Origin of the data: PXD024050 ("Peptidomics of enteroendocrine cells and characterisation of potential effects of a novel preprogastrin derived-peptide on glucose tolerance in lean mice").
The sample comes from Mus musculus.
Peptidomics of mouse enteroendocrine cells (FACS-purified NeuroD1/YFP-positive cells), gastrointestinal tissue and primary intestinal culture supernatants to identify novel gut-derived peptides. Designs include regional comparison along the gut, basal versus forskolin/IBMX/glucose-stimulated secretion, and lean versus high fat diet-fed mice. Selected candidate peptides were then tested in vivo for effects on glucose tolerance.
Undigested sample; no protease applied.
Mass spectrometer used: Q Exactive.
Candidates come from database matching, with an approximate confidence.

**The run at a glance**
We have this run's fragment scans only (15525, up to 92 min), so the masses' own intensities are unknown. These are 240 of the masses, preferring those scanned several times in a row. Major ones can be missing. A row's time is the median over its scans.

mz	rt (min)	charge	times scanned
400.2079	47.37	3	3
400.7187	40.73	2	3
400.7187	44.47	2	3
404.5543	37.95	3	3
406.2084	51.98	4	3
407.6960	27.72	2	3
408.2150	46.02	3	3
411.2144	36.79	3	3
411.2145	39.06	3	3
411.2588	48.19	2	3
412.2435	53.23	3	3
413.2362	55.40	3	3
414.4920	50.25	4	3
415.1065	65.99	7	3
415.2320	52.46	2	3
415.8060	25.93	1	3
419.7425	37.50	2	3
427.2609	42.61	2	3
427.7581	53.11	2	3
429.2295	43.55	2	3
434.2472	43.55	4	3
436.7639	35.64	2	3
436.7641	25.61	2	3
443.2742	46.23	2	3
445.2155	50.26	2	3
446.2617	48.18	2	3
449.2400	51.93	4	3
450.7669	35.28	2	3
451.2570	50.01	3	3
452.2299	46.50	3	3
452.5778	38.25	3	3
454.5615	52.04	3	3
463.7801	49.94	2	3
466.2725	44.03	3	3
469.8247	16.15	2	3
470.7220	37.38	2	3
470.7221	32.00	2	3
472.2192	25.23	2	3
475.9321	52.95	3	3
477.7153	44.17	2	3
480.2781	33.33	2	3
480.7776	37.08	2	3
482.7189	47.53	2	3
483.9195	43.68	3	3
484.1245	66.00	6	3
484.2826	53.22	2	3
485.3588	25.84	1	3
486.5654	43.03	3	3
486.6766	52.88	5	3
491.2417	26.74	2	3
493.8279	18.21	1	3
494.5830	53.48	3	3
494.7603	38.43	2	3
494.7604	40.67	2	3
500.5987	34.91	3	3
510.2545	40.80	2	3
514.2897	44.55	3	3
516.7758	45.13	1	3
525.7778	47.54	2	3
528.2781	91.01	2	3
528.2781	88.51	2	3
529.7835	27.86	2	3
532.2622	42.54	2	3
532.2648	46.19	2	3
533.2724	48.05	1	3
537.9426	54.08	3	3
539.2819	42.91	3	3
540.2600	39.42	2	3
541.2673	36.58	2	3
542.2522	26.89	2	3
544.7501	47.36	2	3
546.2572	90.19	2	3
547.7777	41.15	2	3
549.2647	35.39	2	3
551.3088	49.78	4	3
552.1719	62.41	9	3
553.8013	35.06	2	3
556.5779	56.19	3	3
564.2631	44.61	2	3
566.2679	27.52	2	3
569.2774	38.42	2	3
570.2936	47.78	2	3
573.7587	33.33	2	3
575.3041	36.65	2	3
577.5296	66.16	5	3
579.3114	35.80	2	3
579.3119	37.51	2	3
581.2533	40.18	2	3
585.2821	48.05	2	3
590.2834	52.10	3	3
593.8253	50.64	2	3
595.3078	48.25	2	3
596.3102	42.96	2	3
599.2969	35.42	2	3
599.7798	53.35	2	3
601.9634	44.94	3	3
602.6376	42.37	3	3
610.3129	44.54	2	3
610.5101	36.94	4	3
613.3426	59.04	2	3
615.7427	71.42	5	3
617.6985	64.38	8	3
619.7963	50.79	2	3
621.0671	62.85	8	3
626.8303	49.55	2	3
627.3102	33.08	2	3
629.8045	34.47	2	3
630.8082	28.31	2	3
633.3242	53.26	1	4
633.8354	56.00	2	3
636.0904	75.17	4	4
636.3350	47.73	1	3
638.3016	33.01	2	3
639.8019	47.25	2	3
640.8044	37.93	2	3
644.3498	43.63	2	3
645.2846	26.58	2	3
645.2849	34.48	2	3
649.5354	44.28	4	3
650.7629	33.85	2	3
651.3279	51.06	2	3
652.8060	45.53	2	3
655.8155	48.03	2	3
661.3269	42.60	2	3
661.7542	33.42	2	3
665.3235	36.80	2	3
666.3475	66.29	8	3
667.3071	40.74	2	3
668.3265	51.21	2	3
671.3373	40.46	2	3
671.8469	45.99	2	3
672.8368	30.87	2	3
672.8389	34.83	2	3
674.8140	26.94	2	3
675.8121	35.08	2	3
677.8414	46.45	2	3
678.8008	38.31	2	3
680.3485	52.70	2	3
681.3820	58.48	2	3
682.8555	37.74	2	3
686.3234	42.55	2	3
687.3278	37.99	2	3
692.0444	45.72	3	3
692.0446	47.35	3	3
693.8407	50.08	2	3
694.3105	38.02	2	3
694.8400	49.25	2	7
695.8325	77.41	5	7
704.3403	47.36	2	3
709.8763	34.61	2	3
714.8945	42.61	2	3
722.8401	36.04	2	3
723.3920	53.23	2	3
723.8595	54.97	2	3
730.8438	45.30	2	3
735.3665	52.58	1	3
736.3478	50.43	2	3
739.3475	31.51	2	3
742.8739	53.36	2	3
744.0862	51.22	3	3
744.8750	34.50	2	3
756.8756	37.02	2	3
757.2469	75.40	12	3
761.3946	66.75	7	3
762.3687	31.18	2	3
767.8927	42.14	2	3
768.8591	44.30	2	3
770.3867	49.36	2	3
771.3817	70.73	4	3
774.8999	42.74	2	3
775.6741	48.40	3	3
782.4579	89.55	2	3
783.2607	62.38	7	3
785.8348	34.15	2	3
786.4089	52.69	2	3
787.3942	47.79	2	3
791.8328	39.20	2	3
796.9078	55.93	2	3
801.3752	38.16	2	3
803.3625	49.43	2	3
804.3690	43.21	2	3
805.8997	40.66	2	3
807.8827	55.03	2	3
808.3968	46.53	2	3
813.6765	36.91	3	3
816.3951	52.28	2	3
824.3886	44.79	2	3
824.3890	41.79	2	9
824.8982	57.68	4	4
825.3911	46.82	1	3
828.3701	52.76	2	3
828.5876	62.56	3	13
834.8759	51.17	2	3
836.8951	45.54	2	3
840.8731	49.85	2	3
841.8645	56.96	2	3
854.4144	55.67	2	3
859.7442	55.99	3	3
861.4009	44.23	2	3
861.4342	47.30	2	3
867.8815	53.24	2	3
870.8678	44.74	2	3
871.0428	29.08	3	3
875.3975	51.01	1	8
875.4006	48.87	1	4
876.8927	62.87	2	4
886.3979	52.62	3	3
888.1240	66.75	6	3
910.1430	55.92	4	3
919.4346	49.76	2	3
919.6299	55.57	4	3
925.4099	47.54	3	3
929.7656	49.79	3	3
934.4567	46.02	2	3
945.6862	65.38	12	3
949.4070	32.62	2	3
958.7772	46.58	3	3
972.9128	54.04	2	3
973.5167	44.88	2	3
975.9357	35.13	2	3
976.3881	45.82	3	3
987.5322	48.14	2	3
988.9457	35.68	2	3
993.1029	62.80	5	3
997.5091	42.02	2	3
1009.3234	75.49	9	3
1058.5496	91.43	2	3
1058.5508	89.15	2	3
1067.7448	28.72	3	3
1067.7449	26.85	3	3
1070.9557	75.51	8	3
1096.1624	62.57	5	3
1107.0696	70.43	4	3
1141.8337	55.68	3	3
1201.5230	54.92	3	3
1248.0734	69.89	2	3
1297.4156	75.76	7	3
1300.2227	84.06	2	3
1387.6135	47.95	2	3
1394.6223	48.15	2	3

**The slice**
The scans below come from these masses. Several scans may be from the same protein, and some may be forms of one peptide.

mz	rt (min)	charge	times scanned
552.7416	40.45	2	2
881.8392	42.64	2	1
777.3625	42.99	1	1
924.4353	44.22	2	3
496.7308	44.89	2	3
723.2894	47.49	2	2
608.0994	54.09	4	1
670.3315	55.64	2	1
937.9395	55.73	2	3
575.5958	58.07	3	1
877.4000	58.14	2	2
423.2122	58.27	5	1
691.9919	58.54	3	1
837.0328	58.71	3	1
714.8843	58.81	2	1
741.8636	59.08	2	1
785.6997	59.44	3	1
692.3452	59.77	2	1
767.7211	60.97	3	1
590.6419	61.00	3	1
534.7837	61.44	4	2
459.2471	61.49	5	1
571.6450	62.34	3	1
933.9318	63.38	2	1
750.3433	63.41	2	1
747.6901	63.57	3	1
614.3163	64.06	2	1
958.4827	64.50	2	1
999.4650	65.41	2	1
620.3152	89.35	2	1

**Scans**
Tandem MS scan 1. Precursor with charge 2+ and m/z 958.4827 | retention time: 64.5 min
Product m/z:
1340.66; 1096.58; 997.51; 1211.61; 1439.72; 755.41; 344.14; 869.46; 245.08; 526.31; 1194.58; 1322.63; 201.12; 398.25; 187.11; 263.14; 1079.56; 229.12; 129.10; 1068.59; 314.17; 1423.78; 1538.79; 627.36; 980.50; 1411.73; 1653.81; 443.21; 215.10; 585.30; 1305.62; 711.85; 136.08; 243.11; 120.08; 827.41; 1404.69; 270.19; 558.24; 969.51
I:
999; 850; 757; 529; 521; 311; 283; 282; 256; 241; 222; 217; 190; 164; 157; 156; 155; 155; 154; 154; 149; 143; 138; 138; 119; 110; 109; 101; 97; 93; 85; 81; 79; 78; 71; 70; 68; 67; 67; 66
Top candidate: RLQQTQNQVDEVVDIM (0.99)
From: Vesicle-associated membrane protein 3 (Vamp3, P63024)
Peak labels:
- int VD-CO, 187.11
- int EV-CO, 201.12
- int VD, 215.10
- int EV, 229.12
- int QN, 243.11
- int DE, 245.08
- y2, 263.14
- b2, 270.19
- int VVD, 314.17
- int VDE, 344.14
- b3, 398.25
- int VDEV, 443.21
- b4, 526.31
- b5, 627.36
- b12-NH3++, 711.85
- b6, 755.41
- b14++, 827.41
- b7, 869.46
- a8, 969.51
- b8-NH3, 980.50
- b8, 997.51
- a9, 1068.59
- b9-NH3, 1079.56
- b9, 1096.58
- b10-NH3, 1194.58
- b10, 1211.61
- b11, 1340.66
- a12, 1411.73
- b12, 1439.72
- b13, 1538.79
- b14, 1653.81

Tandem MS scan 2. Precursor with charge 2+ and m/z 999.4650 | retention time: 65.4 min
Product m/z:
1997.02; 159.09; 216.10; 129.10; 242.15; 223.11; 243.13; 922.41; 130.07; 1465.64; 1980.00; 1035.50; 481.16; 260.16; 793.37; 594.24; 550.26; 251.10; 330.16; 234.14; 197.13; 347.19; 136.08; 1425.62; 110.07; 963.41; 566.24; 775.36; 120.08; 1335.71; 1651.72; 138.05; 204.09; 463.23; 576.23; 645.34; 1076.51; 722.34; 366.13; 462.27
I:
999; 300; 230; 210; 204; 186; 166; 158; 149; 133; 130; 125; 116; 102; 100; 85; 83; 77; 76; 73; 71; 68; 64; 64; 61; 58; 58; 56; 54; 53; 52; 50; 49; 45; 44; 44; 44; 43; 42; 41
Top candidate: SYDDLKAELGNSGDWSQI (0.90)
From: Villin-1 (Vil1, Q62468)
Peak labels:
- Imm-Y, 136.08
- Imm-W, 159.09
- int SQ, 216.10
- a2, 223.11
- y2-H2O, 242.15
- y2-NH3, 243.13
- b2, 251.10
- y2, 260.16
- y3-NH3, 330.16
- y3, 347.19
- b3, 366.13
- b4, 481.16
- a5, 566.24
- b5-H2O, 576.23
- b5, 594.24
- b6, 722.34
- b7-H2O, 775.36
- b7, 793.37
- b8, 922.41
- y9, 963.41
- b9, 1035.50
- y10, 1076.51
- b14, 1465.64
- b15, 1651.72

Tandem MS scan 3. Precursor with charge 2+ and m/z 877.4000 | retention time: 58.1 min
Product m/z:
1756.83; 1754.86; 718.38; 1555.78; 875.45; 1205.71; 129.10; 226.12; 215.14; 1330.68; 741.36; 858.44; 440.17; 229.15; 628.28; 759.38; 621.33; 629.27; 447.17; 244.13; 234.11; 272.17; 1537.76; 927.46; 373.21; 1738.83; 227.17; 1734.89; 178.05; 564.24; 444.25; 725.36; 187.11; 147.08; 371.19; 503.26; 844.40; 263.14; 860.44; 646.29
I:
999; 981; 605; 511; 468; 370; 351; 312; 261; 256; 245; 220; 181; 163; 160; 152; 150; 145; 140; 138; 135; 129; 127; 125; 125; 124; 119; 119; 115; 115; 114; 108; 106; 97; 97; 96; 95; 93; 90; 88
Top candidate: not identified

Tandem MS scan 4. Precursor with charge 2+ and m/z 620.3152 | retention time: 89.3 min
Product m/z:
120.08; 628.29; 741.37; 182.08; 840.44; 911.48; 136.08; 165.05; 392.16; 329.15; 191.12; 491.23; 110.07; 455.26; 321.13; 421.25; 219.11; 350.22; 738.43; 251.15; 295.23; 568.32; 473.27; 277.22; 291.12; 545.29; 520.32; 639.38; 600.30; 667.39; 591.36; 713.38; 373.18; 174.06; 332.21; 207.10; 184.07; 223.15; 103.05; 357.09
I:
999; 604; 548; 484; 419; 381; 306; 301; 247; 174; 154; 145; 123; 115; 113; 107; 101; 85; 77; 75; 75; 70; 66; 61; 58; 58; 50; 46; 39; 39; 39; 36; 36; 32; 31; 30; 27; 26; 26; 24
Top candidate: (-17.03)-QTSVGAISLAFY (0.60) / none of these (0.40)
From: b(0,+)-type amino acid transporter 1 (Slc7a9, Q9QXA6), if the peptide is right
Peak labels:
- Imm-F, 120.08
- Imm-Y, 136.08
- y1, 182.08
- int AF-CO, 191.12
- int AF, 219.11
- y2, 329.15
- y5, 600.30
- y6, 713.38
- b9, 840.44
- b10, 911.48

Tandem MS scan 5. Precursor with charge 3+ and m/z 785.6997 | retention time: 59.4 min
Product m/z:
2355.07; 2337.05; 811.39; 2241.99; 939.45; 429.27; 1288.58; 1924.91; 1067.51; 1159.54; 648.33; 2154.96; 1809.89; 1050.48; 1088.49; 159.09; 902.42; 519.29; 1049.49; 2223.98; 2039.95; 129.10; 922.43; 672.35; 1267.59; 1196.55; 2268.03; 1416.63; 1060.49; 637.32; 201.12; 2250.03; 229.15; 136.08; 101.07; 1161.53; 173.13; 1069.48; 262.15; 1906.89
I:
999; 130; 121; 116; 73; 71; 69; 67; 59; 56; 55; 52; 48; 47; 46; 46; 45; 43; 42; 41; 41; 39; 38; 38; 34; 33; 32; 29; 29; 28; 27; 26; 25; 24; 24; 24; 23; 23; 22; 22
Top candidate: LSDDDRVTWAEQQYEKERS (0.99)
From: Neuroendocrine convertase 1 (Pcsk1, P63239)
Peak labels:
- Imm-Y, 136.08
- Imm-W, 159.09
- a2, 173.13
- b2, 201.12
- y2, 262.15
- y4, 519.29
- y5, 648.33
- y6, 811.39
- b8, 902.42
- y7-NH3, 922.43
- y7, 939.45
- y8-H2O, 1049.49
- y8-NH3, 1050.48
- y8, 1067.51
- b9, 1088.49
- b10, 1159.54
- y9, 1196.55
- y10, 1267.59
- b11, 1288.58
- b12, 1416.63
- y14, 1809.89
- y15-H2O, 1906.89
- y15, 1924.91
- y16, 2039.95
- y17, 2154.96
- y18-H2O, 2223.98
- y18, 2241.99
- b18, 2250.03
- precursor, 2355.07

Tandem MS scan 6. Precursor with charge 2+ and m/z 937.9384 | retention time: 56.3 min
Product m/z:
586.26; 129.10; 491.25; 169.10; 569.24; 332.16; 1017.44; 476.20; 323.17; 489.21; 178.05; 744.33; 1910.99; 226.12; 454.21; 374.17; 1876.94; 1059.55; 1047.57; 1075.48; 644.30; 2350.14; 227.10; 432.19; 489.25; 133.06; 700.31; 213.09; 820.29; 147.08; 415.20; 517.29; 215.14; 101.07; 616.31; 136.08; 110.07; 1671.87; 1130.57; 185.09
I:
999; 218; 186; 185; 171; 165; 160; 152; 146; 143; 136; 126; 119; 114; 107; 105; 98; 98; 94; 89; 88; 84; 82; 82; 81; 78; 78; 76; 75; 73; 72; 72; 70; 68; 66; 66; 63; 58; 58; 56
Top candidate: TIPAYPAGSPGYNPPQMN (0.90)
From: Galectin-4 (Lgals4, Q8K419)
Peak labels:
- Imm-Q, 101.07
- y1, 133.06
- Imm-Y, 136.08
- b2, 215.14
- int PAG, 226.12
- int PPQ, 323.17
- int PAY, 332.16
- int PPQM, 454.21
- y4, 489.21
- y5-NH3, 569.24
- y5, 586.26
- y6, 700.31
- y9, 1017.44

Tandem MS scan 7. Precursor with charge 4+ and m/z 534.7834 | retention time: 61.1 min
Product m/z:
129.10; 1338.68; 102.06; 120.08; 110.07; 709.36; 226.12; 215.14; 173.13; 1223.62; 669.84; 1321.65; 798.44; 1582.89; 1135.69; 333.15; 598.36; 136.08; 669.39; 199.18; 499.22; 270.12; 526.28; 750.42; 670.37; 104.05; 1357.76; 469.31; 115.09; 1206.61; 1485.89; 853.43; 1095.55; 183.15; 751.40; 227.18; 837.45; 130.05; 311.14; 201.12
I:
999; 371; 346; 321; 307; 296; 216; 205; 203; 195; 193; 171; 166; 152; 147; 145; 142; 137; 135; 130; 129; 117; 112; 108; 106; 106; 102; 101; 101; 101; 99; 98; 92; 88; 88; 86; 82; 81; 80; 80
Top candidate: KINLEAEPQEFKPIGTAHN (0.90)
From: PDZ and LIM domain protein 3 (Pdlim3, O70209)
Peak labels:
- Imm-E, 102.06
- Imm-H, 110.07
- Imm-F, 120.08
- int PQ, 226.12
- y2, 270.12
- b4, 469.31
- y5, 499.22
- b5, 598.36
- b6, 669.39
- y12++, 669.84
- y7, 709.36
- b7, 798.44
- y8, 837.45
- y10-H2O, 1095.55
- y11-H2O, 1223.62
- y12-NH3, 1321.65
- y12, 1338.68

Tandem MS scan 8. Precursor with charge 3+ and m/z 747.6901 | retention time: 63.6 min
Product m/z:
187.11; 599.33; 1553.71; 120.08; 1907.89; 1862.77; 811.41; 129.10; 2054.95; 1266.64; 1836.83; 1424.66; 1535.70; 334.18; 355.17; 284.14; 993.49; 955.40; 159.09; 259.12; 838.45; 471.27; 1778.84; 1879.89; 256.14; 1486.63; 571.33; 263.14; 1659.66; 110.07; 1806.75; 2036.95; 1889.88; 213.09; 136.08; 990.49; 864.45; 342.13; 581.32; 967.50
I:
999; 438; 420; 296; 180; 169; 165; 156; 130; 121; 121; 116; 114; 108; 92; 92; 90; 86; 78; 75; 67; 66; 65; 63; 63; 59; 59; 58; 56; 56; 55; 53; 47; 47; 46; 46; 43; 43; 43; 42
Top candidate: RAAATQPDGKDTPDEPWAFPA (0.90)
From: Staphylococcal nuclease domain-containing protein 1 (Snd1, Q78PY7)
Peak labels:
- Imm-F, 120.08
- Imm-W, 159.09
- y2, 187.11
- int PD, 213.09
- int PW-CO, 256.14
- int PW, 284.14
- y3, 334.18
- int PDE, 342.13
- int PWA, 355.17
- b5, 471.27
- a6, 571.33
- b6-H2O, 581.32
- b6, 599.33
- b8, 811.41
- b15-H2O, 1535.70
- b15, 1553.71
- b17, 1836.83
- a18, 1879.89
- b18-H2O, 1889.88
- b18, 1907.89
- b19-H2O, 2036.95
- b19, 2054.95

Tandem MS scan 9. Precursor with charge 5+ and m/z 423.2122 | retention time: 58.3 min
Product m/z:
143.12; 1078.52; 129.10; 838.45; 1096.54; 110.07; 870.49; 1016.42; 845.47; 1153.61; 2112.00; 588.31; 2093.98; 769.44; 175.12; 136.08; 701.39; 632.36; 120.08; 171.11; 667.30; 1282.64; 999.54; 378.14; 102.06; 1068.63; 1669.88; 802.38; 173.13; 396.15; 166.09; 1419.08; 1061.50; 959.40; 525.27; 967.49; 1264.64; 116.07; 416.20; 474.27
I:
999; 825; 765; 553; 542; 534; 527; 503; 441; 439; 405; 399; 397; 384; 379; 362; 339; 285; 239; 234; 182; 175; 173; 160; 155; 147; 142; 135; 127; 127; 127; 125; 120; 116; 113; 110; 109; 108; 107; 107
Top candidate: VC(+57.02)RHNYEGPETHTSLRR (0.90)
From: H-2 class II histocompatibility antigen, A beta chain (H2-Ab1, P14483)
Peak labels:
- Imm-E, 102.06
- Imm-H, 110.07
- Imm-Y, 136.08
- y1, 175.12
- b3, 416.20
- b5, 667.30
- y6, 769.44
- y7, 870.49
- b7, 959.40
- y8, 999.54
- b8, 1016.42
- y10, 1153.61
- y11-H2O, 1264.64
- y11, 1282.64
- precursor, 2112.00

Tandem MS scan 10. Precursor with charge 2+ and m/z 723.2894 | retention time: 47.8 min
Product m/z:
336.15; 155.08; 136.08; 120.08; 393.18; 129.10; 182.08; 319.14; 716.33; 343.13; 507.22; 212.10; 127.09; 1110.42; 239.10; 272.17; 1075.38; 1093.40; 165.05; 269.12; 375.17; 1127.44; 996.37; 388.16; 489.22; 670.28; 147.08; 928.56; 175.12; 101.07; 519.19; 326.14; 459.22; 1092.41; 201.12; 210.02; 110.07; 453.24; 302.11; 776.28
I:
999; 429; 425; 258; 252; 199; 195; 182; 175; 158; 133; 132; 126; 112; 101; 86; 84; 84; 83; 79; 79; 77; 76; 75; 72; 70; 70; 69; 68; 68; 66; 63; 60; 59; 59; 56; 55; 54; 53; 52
Top candidate: NGFGGDGGNYGGGPGY (0.99)
From: Heterogeneous nuclear ribonucleoprotein A3 (Hnrnpa3, Q8BG05)
Peak labels:
- Imm-F, 120.08
- int GP-CO, 127.09
- Imm-Y, 136.08
- int GP, 155.08
- y1, 182.08
- int GGP, 212.10
- y2, 239.10
- int GGGP, 269.12
- b3-NH3, 302.11
- b3, 319.14
- y3, 336.15
- y4-H2O, 375.17
- y4, 393.18
- y6, 507.22
- y7, 670.28
- b9, 776.28
- b11, 996.37
- b13-H2O, 1092.41
- b13-NH3, 1093.40
- b13, 1110.42
- y13, 1127.44

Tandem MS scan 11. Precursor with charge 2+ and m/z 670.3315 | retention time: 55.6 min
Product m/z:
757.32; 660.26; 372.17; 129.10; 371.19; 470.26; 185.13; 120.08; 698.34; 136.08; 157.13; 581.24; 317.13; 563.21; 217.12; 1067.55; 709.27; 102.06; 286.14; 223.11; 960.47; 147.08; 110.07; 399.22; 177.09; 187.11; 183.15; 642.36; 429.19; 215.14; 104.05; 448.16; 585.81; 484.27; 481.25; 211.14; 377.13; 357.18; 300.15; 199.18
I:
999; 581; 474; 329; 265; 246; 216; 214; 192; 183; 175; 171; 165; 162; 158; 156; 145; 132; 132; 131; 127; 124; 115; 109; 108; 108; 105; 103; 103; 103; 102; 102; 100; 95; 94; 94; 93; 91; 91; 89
Top candidate: AIVDALPPPC(+57.02)ESA (0.99)
From: Inorganic pyrophosphatase (Ppa1, Q9D819)
Peak labels:
- Imm-E, 102.06
- a2, 157.13
- y2, 177.09
- b2, 185.13
- int VDA, 286.14
- int DAL, 300.15
- b4, 399.22
- b5, 470.26
- y5, 563.21
- int PPPC(+57.02)E, 581.24
- y6, 660.26
- y7, 757.32

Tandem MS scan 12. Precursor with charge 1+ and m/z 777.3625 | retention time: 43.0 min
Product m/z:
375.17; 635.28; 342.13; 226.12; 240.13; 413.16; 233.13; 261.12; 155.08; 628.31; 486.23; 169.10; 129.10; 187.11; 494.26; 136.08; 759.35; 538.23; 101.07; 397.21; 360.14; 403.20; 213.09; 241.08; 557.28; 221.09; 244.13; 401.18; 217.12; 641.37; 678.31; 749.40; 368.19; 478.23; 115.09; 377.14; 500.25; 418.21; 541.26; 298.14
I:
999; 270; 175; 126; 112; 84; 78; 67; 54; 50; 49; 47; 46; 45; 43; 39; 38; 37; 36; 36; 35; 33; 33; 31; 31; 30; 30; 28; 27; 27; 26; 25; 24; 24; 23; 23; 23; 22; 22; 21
Top candidate: AAPYPGAM (0.95)
From: Galectin-4 (Lgals4, Q8K419)
Peak labels:
- a2, 115.09
- Imm-Y, 136.08
- int PG, 155.08
- int AP, 169.10
- y2, 221.09
- int PGA, 226.12
- int PY-CO, 233.13
- b3, 240.13
- int PY, 261.12
- y4, 375.17
- b4, 403.20
- int PYPGA, 486.23
- b5, 500.25
- y5, 538.23
- b7, 628.31
- y6, 635.28
- precursor-H2O, 759.35

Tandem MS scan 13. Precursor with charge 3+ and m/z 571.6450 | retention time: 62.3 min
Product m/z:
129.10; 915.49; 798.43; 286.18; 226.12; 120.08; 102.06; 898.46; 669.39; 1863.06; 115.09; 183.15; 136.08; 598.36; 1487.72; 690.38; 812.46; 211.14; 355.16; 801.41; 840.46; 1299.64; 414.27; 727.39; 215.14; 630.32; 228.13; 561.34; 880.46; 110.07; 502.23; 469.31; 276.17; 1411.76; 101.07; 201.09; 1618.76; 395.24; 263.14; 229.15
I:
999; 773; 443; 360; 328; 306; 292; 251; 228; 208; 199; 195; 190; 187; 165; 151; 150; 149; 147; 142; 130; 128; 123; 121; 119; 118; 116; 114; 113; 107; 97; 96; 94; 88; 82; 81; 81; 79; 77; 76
Relative to scan 7, the neutral mass is about 423.19 Da lighter. Recurring here: that scan's b4, b5, b6 and b7. Moved by the same mass: scan 7's y7 to 286.18 (y3 here), y8 to 414.27 (y4 here), y12 to 915.49 (y8 here).
Top candidate: KINLEAEPQEFKPIG (0.99)
From: PDZ and LIM domain protein 3 (Pdlim3, O70209)
Peak labels:
- Imm-Q, 101.07
- Imm-E, 102.06
- Imm-F, 120.08
- int PI-CO, 183.15
- int EA, 201.09
- int PI, 211.14
- int PQ, 226.12
- int IN, 228.13
- int FK, 276.17
- y3, 286.18
- int EPQ, 355.16
- y4, 414.27
- b4, 469.31
- int PQEF, 502.23
- y5, 561.34
- b5, 598.36
- int PQEFK, 630.32
- b6, 669.39
- y6, 690.38
- b7, 798.43
- y7-NH3, 801.41
- y8-NH3, 898.46
- y8, 915.49
- b11, 1299.64

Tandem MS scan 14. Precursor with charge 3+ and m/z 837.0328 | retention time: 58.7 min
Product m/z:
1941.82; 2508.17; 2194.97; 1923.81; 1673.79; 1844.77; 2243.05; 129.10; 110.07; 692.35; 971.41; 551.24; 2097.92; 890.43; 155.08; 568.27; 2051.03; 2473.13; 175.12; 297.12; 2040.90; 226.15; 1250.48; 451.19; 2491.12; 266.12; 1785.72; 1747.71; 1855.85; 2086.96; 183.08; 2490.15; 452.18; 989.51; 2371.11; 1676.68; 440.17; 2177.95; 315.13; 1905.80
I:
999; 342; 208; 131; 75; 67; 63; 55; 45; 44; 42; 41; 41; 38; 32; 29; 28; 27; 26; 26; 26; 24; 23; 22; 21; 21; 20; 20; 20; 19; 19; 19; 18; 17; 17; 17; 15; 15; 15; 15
Top candidate: EANPGVPPATMSGSMMGSDMRTER (0.90)
From: Splicing factor, proline- and glutamine-rich (Sfpq, Q8VIJ6)
Peak labels:
- int PG, 155.08
- y1, 175.12
- b2-H2O, 183.08
- b3-H2O, 297.12
- b3, 315.13
- b5-H2O, 451.19
- b5-NH3, 452.18
- b6-NH3, 551.24
- b6, 568.27
- y5, 692.35
- y18++, 971.41
- y15, 1676.68
- y16, 1747.71
- y17, 1844.77
- y18-H2O, 1923.81
- y18, 1941.82
- y19, 2040.90
- y20, 2097.92
- y21-NH3, 2177.95
- y21, 2194.97

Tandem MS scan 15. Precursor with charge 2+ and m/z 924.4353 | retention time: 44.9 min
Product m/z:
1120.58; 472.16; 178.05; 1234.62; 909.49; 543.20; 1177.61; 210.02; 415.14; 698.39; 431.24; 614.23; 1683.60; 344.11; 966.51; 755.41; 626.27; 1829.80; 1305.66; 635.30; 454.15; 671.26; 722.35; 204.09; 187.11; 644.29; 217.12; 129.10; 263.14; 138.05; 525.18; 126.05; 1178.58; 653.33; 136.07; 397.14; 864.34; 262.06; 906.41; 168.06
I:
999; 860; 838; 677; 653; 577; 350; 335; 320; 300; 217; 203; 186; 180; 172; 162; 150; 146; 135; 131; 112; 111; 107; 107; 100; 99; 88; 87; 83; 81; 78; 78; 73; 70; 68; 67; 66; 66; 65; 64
Top candidate: EPGGTGDGGPPPSRGSTGAPP (0.50) / none of these (0.50)
From: Segment polarity protein dishevelled homolog DVL-2 (Dvl2, Q60838), if the peptide is right
Peak labels:
- b7, 614.23
- b8, 671.26
- y12, 1120.58
- y13, 1177.61
- y14, 1234.62

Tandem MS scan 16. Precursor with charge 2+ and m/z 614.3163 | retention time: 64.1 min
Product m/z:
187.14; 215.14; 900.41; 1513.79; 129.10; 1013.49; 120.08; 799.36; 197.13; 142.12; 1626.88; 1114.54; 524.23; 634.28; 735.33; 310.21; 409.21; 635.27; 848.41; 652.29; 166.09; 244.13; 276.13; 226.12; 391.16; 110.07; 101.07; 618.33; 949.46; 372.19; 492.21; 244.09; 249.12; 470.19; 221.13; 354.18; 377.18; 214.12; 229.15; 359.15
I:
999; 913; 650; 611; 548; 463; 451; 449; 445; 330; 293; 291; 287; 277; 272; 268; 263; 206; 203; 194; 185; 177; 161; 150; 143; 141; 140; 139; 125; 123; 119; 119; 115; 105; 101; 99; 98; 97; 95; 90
Top candidate: ITITFQDKDF (0.99)
From: Galectin-2 (Lgals2, Q9CQW5)
Peak labels:
- Imm-F, 120.08
- y1, 166.09
- a2, 187.14
- b2-H2O, 197.13
- b2, 215.14
- int TF-CO, 221.13
- int QD, 244.09
- int DK, 244.13
- int TF, 249.12
- int FQ, 276.13
- b3-H2O, 310.21
- int DKD, 359.15
- int QDK, 372.19
- int TFQ, 377.18
- int FQD, 391.16
- y3, 409.21
- int TFQD, 492.21
- y4, 524.23
- y5-H2O, 634.28
- y5-NH3, 635.27
- y5, 652.29
- y6, 799.36
- y7, 900.41
- y8, 1013.49
- y9, 1114.54

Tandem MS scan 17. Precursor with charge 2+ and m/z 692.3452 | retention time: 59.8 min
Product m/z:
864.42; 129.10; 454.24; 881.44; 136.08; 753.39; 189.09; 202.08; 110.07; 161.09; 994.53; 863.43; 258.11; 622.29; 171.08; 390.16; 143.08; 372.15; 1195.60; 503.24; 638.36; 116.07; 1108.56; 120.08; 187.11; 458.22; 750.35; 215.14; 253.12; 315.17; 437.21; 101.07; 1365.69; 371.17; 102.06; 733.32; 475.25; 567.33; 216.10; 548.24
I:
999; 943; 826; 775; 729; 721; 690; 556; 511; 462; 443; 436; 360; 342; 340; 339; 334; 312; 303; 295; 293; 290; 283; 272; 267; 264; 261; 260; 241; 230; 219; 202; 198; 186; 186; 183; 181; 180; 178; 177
Top candidate: STSNIQDALHGQL (0.99)
From: PDZ and LIM domain protein 3 (Pdlim3, O70209)
Peak labels:
- Imm-Q, 101.07
- Imm-H, 110.07
- a2, 161.09
- b2-H2O, 171.08
- b2, 189.09
- int SN, 202.08
- b3-H2O, 258.11
- int SNI, 315.17
- b4-H2O, 372.15
- b4, 390.16
- y4-NH3, 437.21
- y4, 454.24
- b5, 503.24
- y5, 567.33
- y6, 638.36
- y7, 753.39
- y8-H2O, 863.43
- y8-NH3, 864.42
- y8, 881.44
- y9, 994.53
- y10, 1108.56
- y11, 1195.60

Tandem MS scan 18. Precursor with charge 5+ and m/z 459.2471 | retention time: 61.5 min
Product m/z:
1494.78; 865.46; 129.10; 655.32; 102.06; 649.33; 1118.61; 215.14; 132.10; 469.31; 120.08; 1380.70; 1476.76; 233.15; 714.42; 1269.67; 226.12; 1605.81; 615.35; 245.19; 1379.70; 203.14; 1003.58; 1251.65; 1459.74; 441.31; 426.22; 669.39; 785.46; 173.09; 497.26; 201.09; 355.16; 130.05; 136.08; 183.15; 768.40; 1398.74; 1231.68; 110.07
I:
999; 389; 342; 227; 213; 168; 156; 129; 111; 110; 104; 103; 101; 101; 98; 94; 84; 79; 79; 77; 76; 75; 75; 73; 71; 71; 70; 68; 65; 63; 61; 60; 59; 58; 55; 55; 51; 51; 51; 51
Compared with scan 7, the neutral mass is about 156.09 Da heavier. Recurring here: scan 7's b4 and b6. Shifted by that mass: scan 7's y2 to 426.22 (y3 here), y5 to 655.32 (y6 here), y7 to 865.46 (y8 here), y12 to 1494.78 (y13 here).
Top candidate: KINLEAEPQEFKPIGTAHNR (0.90)
From: PDZ and LIM domain protein 3 (Pdlim3, O70209)
Peak labels:
- Imm-E, 102.06
- Imm-H, 110.07
- Imm-F, 120.08
- int TA, 173.09
- int EA, 201.09
- int PQ, 226.12
- int EPQ, 355.16
- y3, 426.22
- b4, 469.31
- y4, 497.26
- y6, 655.32
- b6, 669.39
- y7, 768.40
- y8, 865.46
- y11-H2O, 1251.65
- y11, 1269.67
- y12-NH3, 1380.70
- y13-H2O, 1476.76
- y13, 1494.78
- y14-H2O, 1605.81

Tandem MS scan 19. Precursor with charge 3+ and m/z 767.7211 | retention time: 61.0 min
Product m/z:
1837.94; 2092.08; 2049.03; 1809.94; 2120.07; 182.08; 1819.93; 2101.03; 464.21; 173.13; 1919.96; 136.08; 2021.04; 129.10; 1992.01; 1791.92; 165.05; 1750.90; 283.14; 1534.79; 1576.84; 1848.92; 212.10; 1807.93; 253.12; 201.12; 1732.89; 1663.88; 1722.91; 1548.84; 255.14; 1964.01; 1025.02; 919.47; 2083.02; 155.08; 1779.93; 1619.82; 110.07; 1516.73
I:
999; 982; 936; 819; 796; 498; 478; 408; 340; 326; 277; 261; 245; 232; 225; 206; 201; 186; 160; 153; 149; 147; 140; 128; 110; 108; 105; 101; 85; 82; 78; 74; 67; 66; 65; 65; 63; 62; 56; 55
Top candidate: SLGSALRPSTSRSLYSSSPGGAY (0.90)
From: Vimentin (Vim, P20152)
Peak labels:
- Imm-Y, 136.08
- int PG, 155.08
- a2, 173.13
- y1, 182.08
- b2, 201.12
- int PGG, 212.10
- y2, 253.12
- int PGGA, 283.14
- y5, 464.21
- b18++, 919.47
- b21++, 1025.02
- a15, 1548.84
- b15, 1576.84
- b16, 1663.88
- a17, 1722.91
- b17-H2O, 1732.89
- b17, 1750.90
- a18, 1809.94
- b18-H2O, 1819.93
- b18, 1837.94
- a20, 1964.01
- b20, 1992.01
- a21, 2021.04
- b21, 2049.03
- y21-H2O, 2083.02
- a22, 2092.08
- y21, 2101.03
- b22, 2120.07

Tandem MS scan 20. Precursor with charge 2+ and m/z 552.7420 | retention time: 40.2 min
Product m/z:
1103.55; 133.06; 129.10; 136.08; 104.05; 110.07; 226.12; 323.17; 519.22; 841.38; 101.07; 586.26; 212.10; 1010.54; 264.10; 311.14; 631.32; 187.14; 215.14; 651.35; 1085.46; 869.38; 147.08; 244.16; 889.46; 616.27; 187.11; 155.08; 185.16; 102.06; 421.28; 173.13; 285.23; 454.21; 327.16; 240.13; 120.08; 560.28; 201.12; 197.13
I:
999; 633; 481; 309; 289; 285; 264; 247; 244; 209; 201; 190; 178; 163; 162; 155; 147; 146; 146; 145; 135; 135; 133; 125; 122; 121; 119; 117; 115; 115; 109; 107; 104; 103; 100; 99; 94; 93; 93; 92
Top candidate: SPGYNPPQMN (0.90)
From: Galectin-4 (Lgals4, Q8K419)
Peak labels:
- Imm-M, 104.05
- y1, 133.06
- Imm-Y, 136.08
- y2, 264.10
- int PPQ, 323.17
- int PPQM, 454.21
- b5, 519.22
- y5, 586.26
- b6, 616.27
- b8, 841.38

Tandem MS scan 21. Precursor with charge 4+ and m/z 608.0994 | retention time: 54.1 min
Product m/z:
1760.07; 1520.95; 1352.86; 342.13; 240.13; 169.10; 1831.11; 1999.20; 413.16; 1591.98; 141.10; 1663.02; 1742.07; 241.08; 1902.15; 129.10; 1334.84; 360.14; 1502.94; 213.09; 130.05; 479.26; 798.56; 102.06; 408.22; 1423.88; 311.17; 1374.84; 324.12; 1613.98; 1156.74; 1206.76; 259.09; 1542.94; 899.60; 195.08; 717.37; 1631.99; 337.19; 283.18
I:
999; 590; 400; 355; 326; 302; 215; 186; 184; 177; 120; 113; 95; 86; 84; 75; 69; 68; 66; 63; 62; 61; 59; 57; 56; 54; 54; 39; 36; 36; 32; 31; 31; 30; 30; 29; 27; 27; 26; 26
Top candidate: (+42.01)-SETAPAAPAAPAPVEKTPVKKKAK (0.99)
From: Histone H1.3 (H1-3, P43277)
Peak labels:
- a1, 102.06
- y1-H2O, 129.10
- b1, 130.05
- int AP-CO, 141.10
- int AP, 169.10
- int APA, 240.13
- b2-H2O, 241.08
- b2, 259.09
- int APAA, 311.17
- int PAAP, 337.19
- b3-H2O, 342.13
- b3, 360.14
- int PAAPA, 408.22
- b4-H2O, 413.16
- int PAAPAA, 479.26
- y7, 798.56
- y8, 899.60
- y10, 1156.74
- y12-H2O, 1334.84
- y12, 1352.86
- y13, 1423.88
- y14-H2O, 1502.94
- y14, 1520.95
- y15, 1591.98
- y16, 1663.02
- y17-H2O, 1742.07
- y17, 1760.07
- y18, 1831.11
- y19, 1902.15
- y20, 1999.20

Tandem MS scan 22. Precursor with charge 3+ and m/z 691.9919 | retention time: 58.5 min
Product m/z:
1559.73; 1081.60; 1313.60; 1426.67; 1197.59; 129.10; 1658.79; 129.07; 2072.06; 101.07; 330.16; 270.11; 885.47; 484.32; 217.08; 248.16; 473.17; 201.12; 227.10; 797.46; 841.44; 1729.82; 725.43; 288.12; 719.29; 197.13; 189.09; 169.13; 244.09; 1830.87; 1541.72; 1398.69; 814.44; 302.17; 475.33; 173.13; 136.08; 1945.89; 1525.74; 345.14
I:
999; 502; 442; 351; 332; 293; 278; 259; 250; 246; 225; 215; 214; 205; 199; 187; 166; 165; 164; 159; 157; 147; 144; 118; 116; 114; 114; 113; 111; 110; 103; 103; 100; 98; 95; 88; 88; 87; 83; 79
Top candidate: GADTAVPSDGDKKLPEMDID (0.90)
From: Heat shock 70 kDa protein 4 (Hspa4, Q61316)
Peak labels:
- a2, 101.07
- b2, 129.07
- b3, 244.09
- int ADT-H2O, 270.11
- int ADT, 288.12
- b4, 345.14
- int PEMD, 473.17
- y6, 719.29
- y14-H2O, 1541.72
- y14, 1559.73
- y15, 1658.79
- y16, 1729.82
- y17, 1830.87
- y18, 1945.89

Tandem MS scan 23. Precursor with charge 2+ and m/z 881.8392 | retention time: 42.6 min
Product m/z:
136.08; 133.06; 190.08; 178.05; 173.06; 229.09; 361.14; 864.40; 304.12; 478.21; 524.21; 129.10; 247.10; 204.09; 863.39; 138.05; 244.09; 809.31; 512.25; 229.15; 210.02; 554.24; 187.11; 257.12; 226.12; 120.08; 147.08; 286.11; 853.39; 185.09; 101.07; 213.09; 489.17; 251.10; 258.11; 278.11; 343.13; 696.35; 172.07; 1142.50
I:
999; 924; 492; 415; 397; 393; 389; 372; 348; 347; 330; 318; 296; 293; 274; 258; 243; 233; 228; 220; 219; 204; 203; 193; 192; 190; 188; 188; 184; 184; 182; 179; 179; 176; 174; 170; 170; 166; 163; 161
Top candidate: DGYNEGGNFGGGNYGGGGN (0.90)
From: Heterogeneous nuclear ribonucleoprotein A3 (Hnrnpa3, Q8BG05)
Peak labels:
- Imm-F, 120.08
- y1, 133.06
- Imm-Y, 136.08
- y2-H2O, 172.07
- b2, 173.06
- y2, 190.08
- y3-H2O, 229.09
- int NE, 244.09
- y3, 247.10
- int YN, 278.11
- y4-H2O, 286.11
- y4, 304.12
- y5, 361.14
- y6, 524.21
- y10, 809.31

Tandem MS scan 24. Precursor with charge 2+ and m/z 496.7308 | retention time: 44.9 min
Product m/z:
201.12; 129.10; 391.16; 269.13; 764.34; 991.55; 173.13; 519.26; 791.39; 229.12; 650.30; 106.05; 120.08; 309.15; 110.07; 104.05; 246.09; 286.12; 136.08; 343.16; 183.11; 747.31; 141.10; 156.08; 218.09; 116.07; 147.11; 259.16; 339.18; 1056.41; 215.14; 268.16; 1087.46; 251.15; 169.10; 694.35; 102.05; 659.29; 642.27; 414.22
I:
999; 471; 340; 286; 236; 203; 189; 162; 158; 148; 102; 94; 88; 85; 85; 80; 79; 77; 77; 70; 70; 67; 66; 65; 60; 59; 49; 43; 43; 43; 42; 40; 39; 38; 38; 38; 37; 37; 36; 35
Top candidate: DLNMKPGMS (0.99)
From: Galectin-2 (Lgals2, Q9CQW5)
Peak labels:
- Imm-M, 104.05
- y1, 106.05
- a2, 201.12
- int NM-CO, 218.09
- b2, 229.12
- int NM, 246.09
- int PGM, 286.12
- b3, 343.16
- y4, 391.16
- int MKPG, 414.22
- y5, 519.26
- y6, 650.30
- y7-NH3, 747.31
- y7, 764.34

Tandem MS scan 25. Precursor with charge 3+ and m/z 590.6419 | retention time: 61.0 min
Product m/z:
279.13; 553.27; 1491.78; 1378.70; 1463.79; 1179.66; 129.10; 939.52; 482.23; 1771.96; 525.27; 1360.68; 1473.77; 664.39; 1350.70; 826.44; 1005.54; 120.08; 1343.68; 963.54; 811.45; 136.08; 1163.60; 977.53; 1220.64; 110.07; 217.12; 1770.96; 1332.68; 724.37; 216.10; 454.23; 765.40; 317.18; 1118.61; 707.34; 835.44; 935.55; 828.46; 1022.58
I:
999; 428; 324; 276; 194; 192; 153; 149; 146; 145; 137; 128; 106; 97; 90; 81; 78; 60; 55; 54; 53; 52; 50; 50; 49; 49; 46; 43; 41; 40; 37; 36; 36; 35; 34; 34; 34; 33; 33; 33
Top candidate: GRMHAPGKGLSQSALPY (0.99)
From: Small ribosomal subunit protein uS15 (Rps13, P62301)
Peak labels:
- Imm-H, 110.07
- Imm-Y, 136.08
- int SQ, 216.10
- y2, 279.13
- a3, 317.18
- a4, 454.23
- b4, 482.23
- a5, 525.27
- b5, 553.27
- b7, 707.34
- b8, 835.44
- b10, 1005.54
- b12, 1220.64
- a14, 1350.70
- b14-H2O, 1360.68
- b14, 1378.70
- a15, 1463.79
- b15-H2O, 1473.77
- b15, 1491.78

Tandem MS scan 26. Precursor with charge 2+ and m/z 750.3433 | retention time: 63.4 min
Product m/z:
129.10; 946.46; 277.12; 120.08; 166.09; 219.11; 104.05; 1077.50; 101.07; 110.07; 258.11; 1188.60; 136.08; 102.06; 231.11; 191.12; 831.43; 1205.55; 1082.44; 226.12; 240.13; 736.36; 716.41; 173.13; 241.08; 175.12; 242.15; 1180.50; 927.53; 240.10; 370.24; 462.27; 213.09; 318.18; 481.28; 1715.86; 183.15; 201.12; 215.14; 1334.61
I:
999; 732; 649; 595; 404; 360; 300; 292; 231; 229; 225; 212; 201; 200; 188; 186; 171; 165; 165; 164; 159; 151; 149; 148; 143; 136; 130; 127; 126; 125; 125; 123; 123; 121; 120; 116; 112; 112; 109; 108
Top candidate: KQIQFADDMQEF (0.99)
From: S-adenosylhomocysteine hydrolase-like protein 1 (Ahcyl1, Q80SW1)
Peak labels:
- Imm-Q, 101.07
- Imm-E, 102.06
- Imm-M, 104.05
- Imm-F, 120.08
- y1, 166.09
- int FA-CO, 191.12
- int FA, 219.11
- int QE-H2O, 240.10
- b2-NH3, 240.13
- int QI, 242.15
- int QE, 258.11
- y2-H2O, 277.12
- b3, 370.24
- b4-NH3, 481.28
- b6, 716.41
- b7, 831.43
- b8, 946.46
- b9, 1077.50
- b10, 1205.55

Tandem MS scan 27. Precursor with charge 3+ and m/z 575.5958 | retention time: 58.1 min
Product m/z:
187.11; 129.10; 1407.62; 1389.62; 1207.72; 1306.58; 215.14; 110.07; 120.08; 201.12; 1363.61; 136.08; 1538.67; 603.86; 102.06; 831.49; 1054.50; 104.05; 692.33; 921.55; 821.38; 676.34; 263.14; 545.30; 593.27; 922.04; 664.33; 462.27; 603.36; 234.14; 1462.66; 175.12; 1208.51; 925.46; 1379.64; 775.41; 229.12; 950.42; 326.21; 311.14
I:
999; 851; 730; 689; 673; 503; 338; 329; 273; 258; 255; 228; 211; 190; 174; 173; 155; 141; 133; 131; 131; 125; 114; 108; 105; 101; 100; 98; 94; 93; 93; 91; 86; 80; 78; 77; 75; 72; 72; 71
Top candidate: KAHC(+57.02)LSEVEHDTMPA (0.90)
From: Albumin (Alb, P07724)
Peak labels:
- Imm-E, 102.06
- Imm-M, 104.05
- Imm-H, 110.07
- y2, 187.11
- int LS, 201.12
- int EV, 229.12
- b8, 925.46
- b9, 1054.50
- b11, 1306.58
- b12-H2O, 1389.62
- b12, 1407.62
- b13, 1538.67

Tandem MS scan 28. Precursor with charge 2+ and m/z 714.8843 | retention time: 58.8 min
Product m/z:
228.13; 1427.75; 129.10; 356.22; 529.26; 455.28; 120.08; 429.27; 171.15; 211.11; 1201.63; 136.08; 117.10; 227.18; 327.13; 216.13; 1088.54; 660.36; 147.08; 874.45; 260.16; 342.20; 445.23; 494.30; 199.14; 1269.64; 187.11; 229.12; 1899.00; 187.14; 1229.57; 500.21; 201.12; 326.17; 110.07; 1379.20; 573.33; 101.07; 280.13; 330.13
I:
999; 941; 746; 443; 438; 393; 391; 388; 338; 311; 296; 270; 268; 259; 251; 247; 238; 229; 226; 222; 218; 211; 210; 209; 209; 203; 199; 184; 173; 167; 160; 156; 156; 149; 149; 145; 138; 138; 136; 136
Top candidate: VQIDVDVSKPDLT (0.99)
From: Vimentin (Vim, P20152)
Peak labels:
- Imm-Q, 101.07
- b2-NH3, 211.11
- b2, 228.13
- int PDL, 326.17
- int DVD, 330.13
- y4, 445.23
- y5, 573.33
- y6, 660.36
- y8, 874.45
- y10, 1088.54
- y11, 1201.63

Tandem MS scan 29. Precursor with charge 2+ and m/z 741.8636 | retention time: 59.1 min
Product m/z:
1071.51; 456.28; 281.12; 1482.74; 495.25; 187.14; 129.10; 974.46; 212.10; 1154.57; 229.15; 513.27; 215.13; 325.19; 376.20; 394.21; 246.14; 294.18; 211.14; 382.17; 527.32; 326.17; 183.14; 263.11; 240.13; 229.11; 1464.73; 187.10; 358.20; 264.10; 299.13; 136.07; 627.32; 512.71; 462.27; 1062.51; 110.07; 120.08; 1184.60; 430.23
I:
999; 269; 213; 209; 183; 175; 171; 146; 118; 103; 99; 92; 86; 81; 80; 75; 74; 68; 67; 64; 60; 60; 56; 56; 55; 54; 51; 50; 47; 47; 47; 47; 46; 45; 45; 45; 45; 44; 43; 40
Top candidate: NPSLPPFERPEAE (0.90)
From: Albumin (Alb, P07724)
Peak labels:
- b3-H2O, 281.12
- b3, 299.13
- b4-H2O, 394.21
- y11-H2O++, 627.32
- y8, 974.46
- y9, 1071.51
- y10, 1184.60

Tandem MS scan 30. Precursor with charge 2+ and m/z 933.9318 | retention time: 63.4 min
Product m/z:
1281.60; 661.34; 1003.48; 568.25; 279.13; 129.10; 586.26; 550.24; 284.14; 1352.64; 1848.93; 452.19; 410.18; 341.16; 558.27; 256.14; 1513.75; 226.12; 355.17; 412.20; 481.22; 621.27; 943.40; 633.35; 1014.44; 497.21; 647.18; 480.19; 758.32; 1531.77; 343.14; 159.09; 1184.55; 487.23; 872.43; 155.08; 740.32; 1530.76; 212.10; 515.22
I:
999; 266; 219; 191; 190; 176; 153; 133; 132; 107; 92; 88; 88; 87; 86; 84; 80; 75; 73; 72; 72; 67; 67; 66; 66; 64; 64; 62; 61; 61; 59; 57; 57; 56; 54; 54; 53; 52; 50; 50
Top candidate: SSGPWAPGIAGQHPNMPY (0.99)
From: MAPK-interacting and spindle-stabilizing protein-like (Mapk1ip1l, Q8BH93)
Peak labels:
- int GP, 155.08
- Imm-W, 159.09
- int PN, 212.10
- int APG, 226.12
- int PW-CO, 256.14
- y2, 279.13
- int PW, 284.14
- int GPW, 341.16
- int PNM, 343.14
- int PWA, 355.17
- y3, 410.18
- int GPWA, 412.20
- a5, 487.23
- b5-H2O, 497.21
- b5, 515.22
- a6, 558.27
- b6-H2O, 568.25
- b6, 586.26
- y5, 621.27
- y6, 758.32
- y8, 943.40
- y9, 1014.44
- y11, 1184.55
- y12, 1281.60
- y13, 1352.64

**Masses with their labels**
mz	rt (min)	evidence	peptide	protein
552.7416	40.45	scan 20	SPGYNPPQMN	Lgals4
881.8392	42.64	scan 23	DGYNEGGNFGGGNYGGGGN	Hnrnpa3
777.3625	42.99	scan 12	AAPYPGAM	Lgals4
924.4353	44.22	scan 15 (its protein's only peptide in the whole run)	EPGGTGDGGPPPSRGSTGAPP (uncertain)	Dvl2, if the peptide is right (rests on one peptide)
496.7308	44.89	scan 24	DLNMKPGMS	Lgals2
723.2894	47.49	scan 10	NGFGGDGGNYGGGPGY	Hnrnpa3
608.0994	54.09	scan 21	(+42.01)-SETAPAAPAAPAPVEKTPVKKKAK	H1-3
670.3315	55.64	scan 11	AIVDALPPPC(+57.02)ESA	Ppa1
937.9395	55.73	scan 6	TIPAYPAGSPGYNPPQMN	Lgals4
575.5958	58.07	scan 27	KAHC(+57.02)LSEVEHDTMPA	Alb
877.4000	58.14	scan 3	unknown	-
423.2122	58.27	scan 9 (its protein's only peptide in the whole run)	VC(+57.02)RHNYEGPETHTSLRR	H2-Ab1 (rests on one peptide)
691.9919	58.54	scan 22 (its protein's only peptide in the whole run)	GADTAVPSDGDKKLPEMDID	Hspa4 (rests on one peptide)
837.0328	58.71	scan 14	EANPGVPPATMSGSMMGSDMRTER	Sfpq
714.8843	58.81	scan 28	VQIDVDVSKPDLT	Vim
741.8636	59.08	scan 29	NPSLPPFERPEAE	Alb
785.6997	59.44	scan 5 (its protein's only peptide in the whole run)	LSDDDRVTWAEQQYEKERS	Pcsk1 (rests on one peptide)
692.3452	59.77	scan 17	STSNIQDALHGQL	Pdlim3
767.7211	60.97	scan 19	SLGSALRPSTSRSLYSSSPGGAY	Vim
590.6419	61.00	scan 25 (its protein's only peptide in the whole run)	GRMHAPGKGLSQSALPY	Rps13 (rests on one peptide)
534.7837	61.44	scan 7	KINLEAEPQEFKPIGTAHN	Pdlim3
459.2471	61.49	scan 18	KINLEAEPQEFKPIGTAHNR	Pdlim3
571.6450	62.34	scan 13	KINLEAEPQEFKPIG	Pdlim3
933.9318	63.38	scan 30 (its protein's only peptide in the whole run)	SSGPWAPGIAGQHPNMPY	Mapk1ip1l (rests on one peptide)
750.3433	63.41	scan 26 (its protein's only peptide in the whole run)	KQIQFADDMQEF	Ahcyl1 (rests on one peptide)
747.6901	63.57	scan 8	RAAATQPDGKDTPDEPWAFPA	Snd1
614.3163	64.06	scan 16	ITITFQDKDF	Lgals2
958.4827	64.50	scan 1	RLQQTQNQVDEVVDIM	Vamp3
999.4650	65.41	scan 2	SYDDLKAELGNSGDWSQI	Vil1
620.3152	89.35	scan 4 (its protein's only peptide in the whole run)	(-17.03)-QTSVGAISLAFY (uncertain)	Slc7a9, if the peptide is right (rests on one peptide)

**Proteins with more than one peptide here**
- Scans 6, 12 and 20: 3 peptides of Galectin-4 (Lgals4, Q8K419). These scans cover residues 156-181 of its 326 residues.
- Scans 7, 13, 17 and 18: 4 peptides of PDZ and LIM domain protein 3 (Pdlim3, O70209). These scans cover residues 102-121 and 151-163 of its 316 residues.
- Scans 10 and 23: 2 peptides of Heterogeneous nuclear ribonucleoprotein A3 (Hnrnpa3, Q8BG05). These scans cover residues 268-283 and 311-329 of its 379 residues.
- Scans 16 and 24: 2 peptides of Galectin-2 (Lgals2, Q9CQW5). These scans cover residues 9-17 and 84-93 of its 130 residues.
- Scans 19 and 28: 2 peptides of Vimentin (Vim, P20152). These scans cover residues 39-61 and 254-266 of its 466 residues.
- Scans 27 and 29: 2 peptides of Albumin (Alb, P07724). These scans cover residues 133-145 and 310-324 of its 608 residues.